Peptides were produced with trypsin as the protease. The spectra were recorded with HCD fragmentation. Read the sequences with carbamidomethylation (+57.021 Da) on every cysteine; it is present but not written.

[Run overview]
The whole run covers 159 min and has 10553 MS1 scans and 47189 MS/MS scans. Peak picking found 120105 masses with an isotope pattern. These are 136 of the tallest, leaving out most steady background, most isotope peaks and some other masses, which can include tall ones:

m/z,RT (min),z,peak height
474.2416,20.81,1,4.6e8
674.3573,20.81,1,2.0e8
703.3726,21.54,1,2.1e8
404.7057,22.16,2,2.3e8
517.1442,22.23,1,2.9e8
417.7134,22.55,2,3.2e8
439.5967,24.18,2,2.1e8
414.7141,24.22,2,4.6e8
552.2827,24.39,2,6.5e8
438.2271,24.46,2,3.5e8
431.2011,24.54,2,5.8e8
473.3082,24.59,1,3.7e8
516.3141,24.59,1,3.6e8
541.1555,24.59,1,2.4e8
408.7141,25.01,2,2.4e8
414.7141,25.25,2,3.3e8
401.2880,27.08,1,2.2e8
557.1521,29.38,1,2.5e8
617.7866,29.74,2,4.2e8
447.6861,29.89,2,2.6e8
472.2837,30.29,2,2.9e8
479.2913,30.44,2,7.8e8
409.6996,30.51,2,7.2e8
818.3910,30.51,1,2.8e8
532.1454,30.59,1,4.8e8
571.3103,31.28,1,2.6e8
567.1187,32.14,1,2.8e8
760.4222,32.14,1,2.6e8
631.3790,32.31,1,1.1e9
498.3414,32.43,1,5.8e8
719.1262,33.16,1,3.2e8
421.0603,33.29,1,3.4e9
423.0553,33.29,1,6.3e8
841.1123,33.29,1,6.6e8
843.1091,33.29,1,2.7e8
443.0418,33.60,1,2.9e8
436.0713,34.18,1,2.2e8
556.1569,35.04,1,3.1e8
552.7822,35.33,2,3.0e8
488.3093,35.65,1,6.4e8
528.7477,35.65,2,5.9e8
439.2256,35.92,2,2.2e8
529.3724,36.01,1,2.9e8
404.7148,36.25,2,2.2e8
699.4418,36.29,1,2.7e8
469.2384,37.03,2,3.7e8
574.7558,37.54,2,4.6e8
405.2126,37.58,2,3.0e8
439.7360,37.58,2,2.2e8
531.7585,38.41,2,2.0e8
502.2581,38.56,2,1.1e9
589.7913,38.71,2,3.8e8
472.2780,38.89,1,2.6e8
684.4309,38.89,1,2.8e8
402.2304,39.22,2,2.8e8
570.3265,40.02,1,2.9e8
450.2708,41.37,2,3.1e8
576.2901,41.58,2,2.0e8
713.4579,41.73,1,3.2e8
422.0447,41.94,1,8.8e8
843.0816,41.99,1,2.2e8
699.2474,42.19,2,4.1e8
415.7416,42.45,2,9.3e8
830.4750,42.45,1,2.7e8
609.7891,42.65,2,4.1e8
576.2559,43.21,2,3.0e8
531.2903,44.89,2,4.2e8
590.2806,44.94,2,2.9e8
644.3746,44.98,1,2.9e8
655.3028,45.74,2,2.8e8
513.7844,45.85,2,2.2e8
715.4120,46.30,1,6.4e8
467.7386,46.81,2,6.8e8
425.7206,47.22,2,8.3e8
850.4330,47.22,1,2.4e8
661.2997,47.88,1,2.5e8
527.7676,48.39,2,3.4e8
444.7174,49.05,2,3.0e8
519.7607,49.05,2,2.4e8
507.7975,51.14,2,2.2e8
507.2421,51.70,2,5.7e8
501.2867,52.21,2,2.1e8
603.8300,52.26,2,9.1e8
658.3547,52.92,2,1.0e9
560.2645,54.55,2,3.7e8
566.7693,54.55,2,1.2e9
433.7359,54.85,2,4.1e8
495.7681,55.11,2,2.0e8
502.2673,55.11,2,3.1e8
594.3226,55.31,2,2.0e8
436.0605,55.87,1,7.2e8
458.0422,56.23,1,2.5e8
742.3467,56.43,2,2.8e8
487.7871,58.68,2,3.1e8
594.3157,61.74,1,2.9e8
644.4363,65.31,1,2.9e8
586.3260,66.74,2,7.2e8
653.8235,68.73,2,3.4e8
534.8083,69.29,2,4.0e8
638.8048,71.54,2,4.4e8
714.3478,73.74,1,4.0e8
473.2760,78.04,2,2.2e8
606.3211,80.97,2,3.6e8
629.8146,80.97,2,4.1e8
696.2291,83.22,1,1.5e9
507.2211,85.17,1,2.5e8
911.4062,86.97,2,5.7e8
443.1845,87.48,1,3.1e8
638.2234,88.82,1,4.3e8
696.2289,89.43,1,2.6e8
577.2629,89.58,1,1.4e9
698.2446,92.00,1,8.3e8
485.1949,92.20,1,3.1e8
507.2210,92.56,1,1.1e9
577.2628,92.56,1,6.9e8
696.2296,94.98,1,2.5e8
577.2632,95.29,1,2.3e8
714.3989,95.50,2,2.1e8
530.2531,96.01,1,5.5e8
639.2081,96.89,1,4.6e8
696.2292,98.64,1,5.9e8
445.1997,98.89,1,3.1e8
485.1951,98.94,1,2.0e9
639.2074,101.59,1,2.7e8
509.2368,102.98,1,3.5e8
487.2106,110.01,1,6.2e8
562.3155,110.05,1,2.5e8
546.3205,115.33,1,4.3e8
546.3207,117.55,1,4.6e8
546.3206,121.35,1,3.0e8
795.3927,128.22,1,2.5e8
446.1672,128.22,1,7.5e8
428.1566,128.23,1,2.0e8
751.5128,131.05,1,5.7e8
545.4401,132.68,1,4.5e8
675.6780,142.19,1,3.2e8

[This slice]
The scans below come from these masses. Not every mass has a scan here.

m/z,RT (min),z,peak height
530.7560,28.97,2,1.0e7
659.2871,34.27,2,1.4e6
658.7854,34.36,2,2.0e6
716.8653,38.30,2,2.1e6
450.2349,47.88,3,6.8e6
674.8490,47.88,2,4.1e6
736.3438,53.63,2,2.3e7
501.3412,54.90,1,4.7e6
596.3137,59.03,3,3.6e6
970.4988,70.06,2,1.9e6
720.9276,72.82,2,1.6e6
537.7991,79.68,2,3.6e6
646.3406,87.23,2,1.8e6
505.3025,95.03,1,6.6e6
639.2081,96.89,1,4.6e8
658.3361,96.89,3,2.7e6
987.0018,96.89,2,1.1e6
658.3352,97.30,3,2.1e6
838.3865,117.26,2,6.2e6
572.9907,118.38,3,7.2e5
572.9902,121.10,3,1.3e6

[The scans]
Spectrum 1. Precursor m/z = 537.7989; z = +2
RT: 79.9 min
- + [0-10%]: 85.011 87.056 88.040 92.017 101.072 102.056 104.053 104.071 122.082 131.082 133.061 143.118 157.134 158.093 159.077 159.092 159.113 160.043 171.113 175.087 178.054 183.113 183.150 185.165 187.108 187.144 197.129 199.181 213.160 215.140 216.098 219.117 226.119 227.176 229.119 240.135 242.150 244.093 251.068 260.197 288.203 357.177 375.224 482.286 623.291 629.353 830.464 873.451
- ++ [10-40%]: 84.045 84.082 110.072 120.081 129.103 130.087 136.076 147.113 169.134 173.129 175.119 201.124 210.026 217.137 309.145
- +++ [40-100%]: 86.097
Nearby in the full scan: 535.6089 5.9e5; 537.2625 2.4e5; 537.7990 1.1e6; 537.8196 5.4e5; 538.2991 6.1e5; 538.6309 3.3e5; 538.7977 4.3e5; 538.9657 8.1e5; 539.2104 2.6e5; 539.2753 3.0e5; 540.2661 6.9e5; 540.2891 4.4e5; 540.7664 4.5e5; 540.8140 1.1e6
Interpreted peaks: nothing assigned
Best match: none found

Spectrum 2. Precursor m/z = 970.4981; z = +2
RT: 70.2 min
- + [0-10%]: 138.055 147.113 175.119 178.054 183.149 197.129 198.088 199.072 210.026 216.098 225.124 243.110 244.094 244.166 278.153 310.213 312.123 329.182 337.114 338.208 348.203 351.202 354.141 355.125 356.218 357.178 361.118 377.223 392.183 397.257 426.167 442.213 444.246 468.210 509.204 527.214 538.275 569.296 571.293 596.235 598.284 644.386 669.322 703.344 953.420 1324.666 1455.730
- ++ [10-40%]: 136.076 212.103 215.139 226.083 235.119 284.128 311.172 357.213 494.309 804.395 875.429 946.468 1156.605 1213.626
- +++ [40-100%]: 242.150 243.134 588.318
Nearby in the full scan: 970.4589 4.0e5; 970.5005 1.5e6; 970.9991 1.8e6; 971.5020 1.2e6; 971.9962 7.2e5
Interpreted peaks: nothing assigned
Best match: not identified

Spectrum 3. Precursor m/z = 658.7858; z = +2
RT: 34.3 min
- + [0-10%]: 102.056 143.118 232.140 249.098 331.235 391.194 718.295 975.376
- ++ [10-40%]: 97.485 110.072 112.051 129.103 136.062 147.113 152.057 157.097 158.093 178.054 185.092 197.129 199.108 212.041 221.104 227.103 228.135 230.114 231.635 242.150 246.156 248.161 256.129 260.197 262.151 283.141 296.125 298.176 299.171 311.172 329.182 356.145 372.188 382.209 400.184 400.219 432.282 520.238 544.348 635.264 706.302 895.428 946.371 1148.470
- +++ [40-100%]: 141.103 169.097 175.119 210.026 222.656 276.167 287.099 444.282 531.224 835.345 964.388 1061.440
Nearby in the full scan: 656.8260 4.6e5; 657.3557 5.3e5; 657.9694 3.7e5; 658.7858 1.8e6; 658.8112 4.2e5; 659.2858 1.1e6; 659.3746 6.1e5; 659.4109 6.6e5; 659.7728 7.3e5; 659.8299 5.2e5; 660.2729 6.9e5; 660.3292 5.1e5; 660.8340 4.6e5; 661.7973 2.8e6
Interpreted peaks: y1 = 175.12 | y2 = 262.15 | y3 = 391.19 | y4 = 520.24 | y5 = 635.26 | y6 = 706.30 | y7 = 835.35 | y8 = 964.39 | y9 = 1061.44 | y9^2 = 531.22 | y10 = 1148.47 | b2 = 169.10 | b3 = 256.13 | y1-17 = 158.09 | y8-18 = 946.37 | a2 = 141.10 | a3 = 228.14 | int. PEE = 356.15 | imm(E) = 102.06
Best match: APSPEEADEESR, 99%

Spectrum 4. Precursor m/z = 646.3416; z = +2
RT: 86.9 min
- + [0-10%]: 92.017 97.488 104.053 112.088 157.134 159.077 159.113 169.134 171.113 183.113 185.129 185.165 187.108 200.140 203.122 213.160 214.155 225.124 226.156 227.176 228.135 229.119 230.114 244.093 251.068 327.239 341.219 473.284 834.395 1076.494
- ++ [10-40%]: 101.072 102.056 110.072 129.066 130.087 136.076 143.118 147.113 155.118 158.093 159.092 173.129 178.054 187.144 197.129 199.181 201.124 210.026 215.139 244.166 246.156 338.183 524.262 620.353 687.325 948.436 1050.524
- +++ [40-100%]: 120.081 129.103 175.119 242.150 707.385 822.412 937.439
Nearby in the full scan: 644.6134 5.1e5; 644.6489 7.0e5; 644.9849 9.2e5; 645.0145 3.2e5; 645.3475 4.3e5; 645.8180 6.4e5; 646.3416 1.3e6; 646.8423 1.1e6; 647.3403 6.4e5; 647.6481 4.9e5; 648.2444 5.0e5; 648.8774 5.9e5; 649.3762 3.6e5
Interpreted peaks: y1 = 175.12 | y2 = 246.16 | y4 = 473.28 | y5 = 620.35 | y6 = 707.39 | y7 = 822.41 | y8 = 937.44 | y9 = 1050.52 | b2 = 129.07 | b3 = 242.15 | y1-17 = 158.09 | a2 = 101.07 | a3 = 214.16 | int. GL-28 = 143.12 | int. LA-28 = 157.13 | int. GL = 171.11 | int. LA = 185.13 | int. LI-28 = 199.18 | int. NL-28 = 200.14 | int. ID-28 = 201.12 | int. LI = 227.18 | int. NL = 228.14 | int. ID = 229.12 | imm(R-17) = 112.09 | imm(F) = 120.08
Best match: AGLIDDSFNLAR, 90%

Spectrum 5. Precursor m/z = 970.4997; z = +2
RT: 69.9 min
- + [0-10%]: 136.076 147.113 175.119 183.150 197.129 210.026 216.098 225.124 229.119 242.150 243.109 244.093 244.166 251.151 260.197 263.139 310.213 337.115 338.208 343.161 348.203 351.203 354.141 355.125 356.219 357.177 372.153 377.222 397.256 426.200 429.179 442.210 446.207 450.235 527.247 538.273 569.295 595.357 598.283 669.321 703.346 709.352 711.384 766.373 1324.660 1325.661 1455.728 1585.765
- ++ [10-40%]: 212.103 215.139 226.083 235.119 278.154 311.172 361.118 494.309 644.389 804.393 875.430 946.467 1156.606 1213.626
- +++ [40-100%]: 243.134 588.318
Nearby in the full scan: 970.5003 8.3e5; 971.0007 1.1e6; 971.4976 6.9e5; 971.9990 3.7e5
Interpreted peaks: nothing assigned
Best match: no peptide assigned

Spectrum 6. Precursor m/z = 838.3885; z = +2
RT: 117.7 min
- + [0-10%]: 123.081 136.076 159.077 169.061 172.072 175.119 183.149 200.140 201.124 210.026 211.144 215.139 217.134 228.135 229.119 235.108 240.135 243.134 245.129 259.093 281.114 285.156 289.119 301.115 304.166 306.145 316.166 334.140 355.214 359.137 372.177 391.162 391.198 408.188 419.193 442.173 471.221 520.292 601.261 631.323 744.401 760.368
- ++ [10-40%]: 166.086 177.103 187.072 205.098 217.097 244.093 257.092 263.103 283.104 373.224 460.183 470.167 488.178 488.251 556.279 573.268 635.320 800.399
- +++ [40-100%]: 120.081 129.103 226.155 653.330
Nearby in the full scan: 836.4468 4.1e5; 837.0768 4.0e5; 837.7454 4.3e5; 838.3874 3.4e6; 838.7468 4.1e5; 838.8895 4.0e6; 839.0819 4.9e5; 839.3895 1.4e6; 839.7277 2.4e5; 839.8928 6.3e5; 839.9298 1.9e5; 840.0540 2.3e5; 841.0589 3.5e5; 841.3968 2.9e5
Interpreted peaks: y1 = 166.09 | y2 = 281.11 | y4 = 556.28 | y5 = 653.33 | y6 = 800.40 | b2 = 205.10 | b3 = 334.14 | b4 = 391.16 | y2-18 = 263.10 | y5-18 = 635.32 | b5-17 = 488.18 | b6-17 = 601.26 | a2 = 177.10 | a3 = 306.15 | int. GEG = 244.09 | int. EGN-18 = 283.10 | int. GNL = 285.16 | int. EGN = 301.12 | int. LEE = 372.18 | int. FPK = 373.22 | int. KFD = 391.20 | int. PKFD = 488.25 | int. FPKF = 520.29 | imm(F) = 120.08
Best match: FGEGNLEEFPKFDF, 99%

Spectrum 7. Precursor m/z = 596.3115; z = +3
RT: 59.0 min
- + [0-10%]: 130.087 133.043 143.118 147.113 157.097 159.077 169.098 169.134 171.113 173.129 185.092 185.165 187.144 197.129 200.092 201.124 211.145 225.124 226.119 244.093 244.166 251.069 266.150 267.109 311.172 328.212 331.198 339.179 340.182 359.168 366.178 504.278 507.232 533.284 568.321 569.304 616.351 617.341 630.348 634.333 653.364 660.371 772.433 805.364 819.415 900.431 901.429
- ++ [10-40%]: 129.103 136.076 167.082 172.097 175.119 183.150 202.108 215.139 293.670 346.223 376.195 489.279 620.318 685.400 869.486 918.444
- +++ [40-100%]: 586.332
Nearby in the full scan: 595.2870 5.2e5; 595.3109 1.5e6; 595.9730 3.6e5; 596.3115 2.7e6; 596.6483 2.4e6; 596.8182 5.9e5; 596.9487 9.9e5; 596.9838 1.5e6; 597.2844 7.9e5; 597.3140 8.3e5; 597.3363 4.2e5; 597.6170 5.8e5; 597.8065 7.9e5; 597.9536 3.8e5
Interpreted peaks: y1 = 175.12 | y4 = 376.20 | y5 = 489.28 | y6 = 586.33 | y6^2 = 293.67 | y7 = 685.40 | y8 = 772.43 | y9 = 869.49 | b2 = 171.11 | b5 = 533.28 | b6 = 620.32 | b9 = 918.44 | y4-17 = 359.17 | y6-18 = 568.32 | y6-17 = 569.30 | b9-18 = 900.43 | a2 = 143.12 | int. SP-28 = 157.10 | int. SP-18 = 167.08 | int. VP-28 = 169.13 | int. PL-28 = 183.15 | int. SP = 185.09 | int. VP = 197.13 | int. PL = 211.15 | int. PQ = 226.12 | b9-18 13C = 901.43
Best match: IGPQHSPSNPSVPLGGSR, 99%

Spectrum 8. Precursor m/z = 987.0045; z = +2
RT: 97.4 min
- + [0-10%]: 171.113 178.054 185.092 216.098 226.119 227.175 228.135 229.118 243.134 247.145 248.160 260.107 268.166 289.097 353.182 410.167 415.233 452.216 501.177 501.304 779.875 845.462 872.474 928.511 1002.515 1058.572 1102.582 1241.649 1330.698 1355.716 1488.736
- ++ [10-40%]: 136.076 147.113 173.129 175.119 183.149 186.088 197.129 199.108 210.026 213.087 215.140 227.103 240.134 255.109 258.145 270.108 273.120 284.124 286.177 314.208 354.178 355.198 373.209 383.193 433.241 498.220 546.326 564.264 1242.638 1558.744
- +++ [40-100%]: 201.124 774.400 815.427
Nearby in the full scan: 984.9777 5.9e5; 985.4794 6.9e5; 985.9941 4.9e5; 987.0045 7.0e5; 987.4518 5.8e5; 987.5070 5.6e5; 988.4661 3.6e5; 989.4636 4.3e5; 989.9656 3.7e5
Interpreted peaks: y1 = 147.11 | y3 = 373.21 | y4 = 501.30 | y7 = 872.47 | y9 = 1058.57 | y14 = 1558.74 | y14^2 = 779.88 | b2 = 201.12 | b3 = 314.21 | y2-18 = 258.15 | y3-18 = 355.20 | a2 = 173.13 | int. GAS = 216.10 | int. CGA = 289.10 | int. PDCGA = 501.18
Best match: SLLTPDCGASVLEEKPEK, 90%

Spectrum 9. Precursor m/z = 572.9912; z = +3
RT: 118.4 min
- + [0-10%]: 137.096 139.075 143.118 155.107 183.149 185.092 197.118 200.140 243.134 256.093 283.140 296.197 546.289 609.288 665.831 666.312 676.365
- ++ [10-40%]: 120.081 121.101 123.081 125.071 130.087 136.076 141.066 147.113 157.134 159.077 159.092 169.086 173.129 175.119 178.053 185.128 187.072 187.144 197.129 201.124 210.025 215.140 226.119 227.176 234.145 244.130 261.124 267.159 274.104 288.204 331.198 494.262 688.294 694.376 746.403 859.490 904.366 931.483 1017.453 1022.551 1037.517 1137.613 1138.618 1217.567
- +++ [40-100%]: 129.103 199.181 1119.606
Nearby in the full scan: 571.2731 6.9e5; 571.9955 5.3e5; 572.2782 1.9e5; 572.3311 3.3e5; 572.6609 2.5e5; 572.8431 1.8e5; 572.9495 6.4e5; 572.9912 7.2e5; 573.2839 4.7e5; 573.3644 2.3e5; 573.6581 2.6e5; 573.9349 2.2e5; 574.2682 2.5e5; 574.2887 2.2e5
Interpreted peaks: nothing assigned
Best match: none found

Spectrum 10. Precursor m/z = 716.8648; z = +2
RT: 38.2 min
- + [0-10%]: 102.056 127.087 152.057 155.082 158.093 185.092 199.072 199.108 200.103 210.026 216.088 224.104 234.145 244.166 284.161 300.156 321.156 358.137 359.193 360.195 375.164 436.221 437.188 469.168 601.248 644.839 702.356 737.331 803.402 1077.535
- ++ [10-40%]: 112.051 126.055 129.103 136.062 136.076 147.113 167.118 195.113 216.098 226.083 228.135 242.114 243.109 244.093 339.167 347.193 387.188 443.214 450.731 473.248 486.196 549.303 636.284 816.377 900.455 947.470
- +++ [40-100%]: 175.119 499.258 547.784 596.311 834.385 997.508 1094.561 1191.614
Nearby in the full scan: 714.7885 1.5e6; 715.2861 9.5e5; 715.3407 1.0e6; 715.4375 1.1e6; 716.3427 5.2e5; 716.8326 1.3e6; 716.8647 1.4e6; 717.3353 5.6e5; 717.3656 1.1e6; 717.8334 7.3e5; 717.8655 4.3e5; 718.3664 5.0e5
Interpreted peaks: y1 = 175.12 | y4 = 473.25 | y7 = 702.36 | y8 = 803.40 | y9 = 900.46 | y9^2 = 450.73 | y10 = 997.51 | y10^2 = 499.26 | y11 = 1094.56 | y11^2 = 547.78 | y12 = 1191.61 | y12^2 = 596.31 | y13^2 = 644.84 | b3 = 242.11 | b4 = 339.17 | b5 = 436.22 | y1-17 = 158.09 | y11-17 = 1077.54 | b3-18 = 224.10 | b4-18 = 321.16 | int. GP-28 = 127.09 | int. GP = 155.08 | int. PP-28 = 167.12 | int. PS = 185.09 | int. PP = 195.11 | int. PT = 199.11
Best match: SGPPPPPTASAPSNR, 99%

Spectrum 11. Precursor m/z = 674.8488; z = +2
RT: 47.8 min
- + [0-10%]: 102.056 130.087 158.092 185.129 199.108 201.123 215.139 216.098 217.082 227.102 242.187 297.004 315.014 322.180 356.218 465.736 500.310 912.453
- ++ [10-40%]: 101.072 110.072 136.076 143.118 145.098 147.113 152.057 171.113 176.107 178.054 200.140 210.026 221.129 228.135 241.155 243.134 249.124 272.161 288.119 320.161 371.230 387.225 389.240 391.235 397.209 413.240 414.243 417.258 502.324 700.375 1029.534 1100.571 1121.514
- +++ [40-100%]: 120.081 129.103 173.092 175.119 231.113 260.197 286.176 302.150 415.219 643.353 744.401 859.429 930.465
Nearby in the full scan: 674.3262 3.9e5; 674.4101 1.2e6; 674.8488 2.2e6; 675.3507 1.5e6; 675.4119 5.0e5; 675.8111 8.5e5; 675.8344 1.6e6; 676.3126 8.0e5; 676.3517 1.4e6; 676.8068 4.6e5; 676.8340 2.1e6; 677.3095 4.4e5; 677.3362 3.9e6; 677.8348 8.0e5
Interpreted peaks: y1 = 175.12 | y3 = 417.26 | y5 = 643.35 | y6 = 744.40 | y7 = 859.43 | y8 = 930.47 | y8^2 = 465.74 | y9 = 1029.53 | y10 = 1100.57 | b2 = 249.12 | b3 = 320.16 | y1-17 = 158.09 | y8-18 = 912.45 | b2-18 = 231.11 | b3-18 = 302.15 | a2 = 221.13 | int. AV-28 = 143.12 | int. TA-28 = 145.10 | int. AV = 171.11 | int. TA = 173.09 | int. TP = 199.11 | int. DT = 217.08 | int. PE = 227.10 | int. TAV = 272.16 | int. ADT = 288.12 | imm(E) = 102.06 | imm(F) = 120.08
Best match: FTAVADTPENKR, 99%

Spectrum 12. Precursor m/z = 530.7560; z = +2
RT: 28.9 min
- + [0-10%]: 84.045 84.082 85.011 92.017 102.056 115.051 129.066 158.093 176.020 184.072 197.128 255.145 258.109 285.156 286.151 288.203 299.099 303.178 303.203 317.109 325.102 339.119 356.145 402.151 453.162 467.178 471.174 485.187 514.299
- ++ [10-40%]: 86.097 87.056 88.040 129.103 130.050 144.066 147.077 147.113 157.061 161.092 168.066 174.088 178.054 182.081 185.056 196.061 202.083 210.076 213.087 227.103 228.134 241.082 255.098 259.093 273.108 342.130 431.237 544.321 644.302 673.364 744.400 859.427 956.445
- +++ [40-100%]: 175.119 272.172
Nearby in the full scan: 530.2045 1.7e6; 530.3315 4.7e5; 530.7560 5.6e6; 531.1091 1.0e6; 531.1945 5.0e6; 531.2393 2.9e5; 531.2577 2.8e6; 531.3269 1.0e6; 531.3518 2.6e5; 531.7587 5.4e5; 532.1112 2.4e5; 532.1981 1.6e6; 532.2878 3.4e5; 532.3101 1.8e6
Interpreted peaks: y1 = 175.12 | y2 = 303.18 | y3 = 431.24 | y4 = 544.32 | y5 = 673.36 | y6 = 744.40 | y7 = 859.43 | b2 = 202.08 | b3 = 317.11 | y1-17 = 158.09 | y2-17 = 286.15 | b2-18 = 184.07 | b2-17 = 185.06 | b3-18 = 299.10 | a1 = 87.06 | a2 = 174.09 | imm(E-18) = 84.05 | imm(L/I) = 86.10 | imm(D) = 88.04 | imm(E) = 102.06
Best match: NSDAEIQQR, 99%

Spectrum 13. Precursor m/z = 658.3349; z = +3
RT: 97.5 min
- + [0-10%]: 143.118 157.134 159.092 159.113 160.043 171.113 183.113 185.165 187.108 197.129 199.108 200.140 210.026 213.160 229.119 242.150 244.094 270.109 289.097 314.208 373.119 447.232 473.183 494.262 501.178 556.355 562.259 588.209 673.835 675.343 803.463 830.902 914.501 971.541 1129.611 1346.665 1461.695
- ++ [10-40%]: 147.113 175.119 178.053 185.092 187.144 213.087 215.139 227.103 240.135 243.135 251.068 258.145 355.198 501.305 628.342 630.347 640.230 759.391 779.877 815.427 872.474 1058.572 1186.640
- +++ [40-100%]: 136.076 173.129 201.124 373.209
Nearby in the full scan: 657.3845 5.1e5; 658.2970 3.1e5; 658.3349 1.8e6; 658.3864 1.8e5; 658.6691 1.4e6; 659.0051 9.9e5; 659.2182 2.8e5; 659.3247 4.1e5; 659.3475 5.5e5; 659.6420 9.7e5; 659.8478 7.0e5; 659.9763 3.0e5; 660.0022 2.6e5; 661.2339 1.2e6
Same neutral mass as scan 8, in a different charge state and at about the same time. The peaks in common include that scan's b2, b3, y1, y3, y4, y7, y9 and y14^2.
Interpreted peaks: y1 = 147.11 | y3 = 373.21 | y3^2 = 187.11 | y4 = 501.31 | y5 = 630.35 | y6 = 759.39 | y7 = 872.47 | y8 = 971.54 | y9 = 1058.57 | y10 = 1129.61 | y11 = 1186.64 | y12 = 1346.67 | y12^2 = 673.84 | y13 = 1461.70 | y14^2 = 779.88 | b2 = 201.12 | b3 = 314.21 | y2-18 = 258.15 | y3-18 = 355.20 | y4-18^2 = 242.15 | b2-18 = 183.11 | a2 = 173.13 | int. TP-28 = 171.11 | int. PD-28 = 185.09 | int. VL-28 = 185.17 | int. LT-28 = 187.14 | int. LT-18 = 197.13 | int. TP = 199.11 | int. PD = 213.09 | int. VL = 213.16 | int. LT = 215.14 | int. PE = 227.10 | int. LE = 243.14 | int. CGA = 289.10 | int. PDC = 373.12 | int. PDCGA = 501.18 | int. PDCGAS = 588.21
Best match: SLLTPDCGASVLEEKPEK, 99%

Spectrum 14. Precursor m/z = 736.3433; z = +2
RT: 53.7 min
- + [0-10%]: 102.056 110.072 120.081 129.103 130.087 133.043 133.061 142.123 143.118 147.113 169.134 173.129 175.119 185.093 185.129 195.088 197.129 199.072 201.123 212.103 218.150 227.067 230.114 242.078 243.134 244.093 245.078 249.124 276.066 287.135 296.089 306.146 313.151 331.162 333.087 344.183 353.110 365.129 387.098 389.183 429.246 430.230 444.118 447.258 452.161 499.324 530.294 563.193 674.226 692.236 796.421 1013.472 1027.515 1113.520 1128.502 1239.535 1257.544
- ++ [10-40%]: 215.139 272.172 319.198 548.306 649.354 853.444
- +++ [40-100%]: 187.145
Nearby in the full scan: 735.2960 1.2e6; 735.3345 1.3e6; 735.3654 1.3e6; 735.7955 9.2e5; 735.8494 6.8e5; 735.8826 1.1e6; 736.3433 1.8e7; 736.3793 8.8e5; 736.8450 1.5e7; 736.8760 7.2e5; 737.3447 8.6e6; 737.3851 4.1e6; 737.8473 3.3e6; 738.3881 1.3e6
Interpreted peaks: y1 = 147.11 | y2 = 218.15 | y3 = 319.20 | y4 = 447.26 | y5 = 548.31 | y6 = 649.35 | y7 = 796.42 | y8 = 853.44 | y9 = 1013.47 | y10 = 1128.50 | y11 = 1257.54 | b2 = 215.14 | b3 = 344.18 | y1-18 = 129.10 | y1-17 = 130.09 | y2-17 = 201.12 | y4-18 = 429.25 | y4-17 = 430.23 | y5-18 = 530.29 | y11-18 = 1239.54 | b2-18 = 197.13 | a2 = 187.15 | int. TQ-18 = 212.10 | int. ED-18 = 227.07 | int. TQ = 230.11 | int. LE = 243.13 | int. ED = 245.08 | int. FT = 249.12 | int. DC = 276.07 | int. GFT = 306.15 | int. TTQ-18 = 313.15 | int. TTQ = 331.16 | int. DCG = 333.09 | int. CGF = 365.13 | imm(E) = 102.06 | imm(F) = 120.08 | imm(C(cam)) = 133.04
Best match: TLEDCGFTTQTAK, 99%

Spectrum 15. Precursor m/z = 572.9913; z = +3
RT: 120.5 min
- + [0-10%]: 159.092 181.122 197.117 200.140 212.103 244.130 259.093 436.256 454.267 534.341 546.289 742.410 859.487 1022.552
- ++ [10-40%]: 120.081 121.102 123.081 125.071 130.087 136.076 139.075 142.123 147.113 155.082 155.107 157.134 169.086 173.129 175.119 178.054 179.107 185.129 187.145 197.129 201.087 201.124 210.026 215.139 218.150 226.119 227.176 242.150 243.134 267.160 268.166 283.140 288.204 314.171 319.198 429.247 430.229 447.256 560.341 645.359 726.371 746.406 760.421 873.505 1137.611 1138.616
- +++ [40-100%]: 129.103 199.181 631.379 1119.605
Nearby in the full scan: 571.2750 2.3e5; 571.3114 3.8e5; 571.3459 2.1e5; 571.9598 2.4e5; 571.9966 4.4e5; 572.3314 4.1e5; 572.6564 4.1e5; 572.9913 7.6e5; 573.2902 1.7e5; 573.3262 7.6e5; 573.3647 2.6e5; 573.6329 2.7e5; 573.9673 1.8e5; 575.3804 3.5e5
Interpreted peaks: nothing assigned
Best match: unidentified

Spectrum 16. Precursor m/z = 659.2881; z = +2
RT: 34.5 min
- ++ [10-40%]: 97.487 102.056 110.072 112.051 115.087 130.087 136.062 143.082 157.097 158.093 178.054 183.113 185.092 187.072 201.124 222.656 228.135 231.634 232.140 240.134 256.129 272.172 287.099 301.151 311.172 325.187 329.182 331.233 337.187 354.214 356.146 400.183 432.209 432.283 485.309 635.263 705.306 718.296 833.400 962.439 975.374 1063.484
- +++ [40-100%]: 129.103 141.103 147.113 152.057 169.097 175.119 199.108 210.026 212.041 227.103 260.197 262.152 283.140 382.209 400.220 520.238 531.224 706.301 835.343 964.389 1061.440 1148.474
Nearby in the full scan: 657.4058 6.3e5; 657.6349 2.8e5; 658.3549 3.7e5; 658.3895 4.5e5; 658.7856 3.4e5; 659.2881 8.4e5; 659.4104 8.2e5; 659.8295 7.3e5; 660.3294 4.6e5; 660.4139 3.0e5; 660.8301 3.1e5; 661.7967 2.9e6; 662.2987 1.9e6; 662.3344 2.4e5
Interpreted peaks: y1 = 175.12 | y2 = 262.15 | y4 = 520.24 | y5 = 635.26 | y6 = 706.30 | y7 = 835.34 | y8 = 964.39 | y9 = 1061.44 | y9^2 = 531.22 | y10 = 1148.47 | b2 = 169.10 | b3 = 256.13 | y1-17 = 158.09 | a2 = 141.10 | a3 = 228.14 | int. PEE = 356.15 | imm(E) = 102.06
Best match: APSPEEADEESR at M+1, 99%

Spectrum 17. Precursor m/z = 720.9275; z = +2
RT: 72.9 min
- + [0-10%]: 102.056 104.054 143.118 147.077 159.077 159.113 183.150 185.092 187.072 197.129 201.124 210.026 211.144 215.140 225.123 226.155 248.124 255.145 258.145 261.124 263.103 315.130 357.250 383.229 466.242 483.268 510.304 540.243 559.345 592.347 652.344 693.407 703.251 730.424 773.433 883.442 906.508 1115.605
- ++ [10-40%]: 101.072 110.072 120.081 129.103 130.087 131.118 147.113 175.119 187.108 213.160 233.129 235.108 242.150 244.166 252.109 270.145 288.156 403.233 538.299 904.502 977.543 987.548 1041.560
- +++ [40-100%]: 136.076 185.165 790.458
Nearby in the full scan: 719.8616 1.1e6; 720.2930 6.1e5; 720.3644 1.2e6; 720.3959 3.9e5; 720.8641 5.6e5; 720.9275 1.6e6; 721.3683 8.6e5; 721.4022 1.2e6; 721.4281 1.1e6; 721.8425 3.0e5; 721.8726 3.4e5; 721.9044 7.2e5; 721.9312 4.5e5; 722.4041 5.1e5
Interpreted peaks: y1 = 147.11 | y2 = 244.17 | y3 = 357.25 | y5 = 559.35 | y9 = 987.55 | y10 = 1115.61 | b2 = 213.16 | y1-18 = 129.10 | y1-17 = 130.09 | y2-18 = 226.16 | a2 = 185.17 | imm(Q) = 101.07
Best match: LVLQSNNLTTLPK, 99%

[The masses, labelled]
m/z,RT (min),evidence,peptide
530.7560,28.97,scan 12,NSDAEIQQR
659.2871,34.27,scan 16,APSPEEADEESR at M+1
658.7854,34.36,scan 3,APSPEEADEESR
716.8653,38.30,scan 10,SGPPPPPTASAPSNR
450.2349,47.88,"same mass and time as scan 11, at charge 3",FTAVADTPENKR
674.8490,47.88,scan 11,FTAVADTPENKR
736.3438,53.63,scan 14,TLEDCGFTTQTAK
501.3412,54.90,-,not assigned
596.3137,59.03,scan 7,IGPQHSPSNPSVPLGGSR
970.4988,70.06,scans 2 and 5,not assigned
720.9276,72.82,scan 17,LVLQSNNLTTLPK
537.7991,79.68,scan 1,not assigned
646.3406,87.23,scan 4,AGLIDDSFNLAR
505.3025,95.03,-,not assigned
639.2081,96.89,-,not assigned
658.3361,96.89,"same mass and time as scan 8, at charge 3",SLLTPDCGASVLEEKPEK
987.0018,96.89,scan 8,SLLTPDCGASVLEEKPEK
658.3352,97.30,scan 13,SLLTPDCGASVLEEKPEK
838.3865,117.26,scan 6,FGEGNLEEFPKFDF
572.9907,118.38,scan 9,not assigned
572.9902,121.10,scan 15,not assigned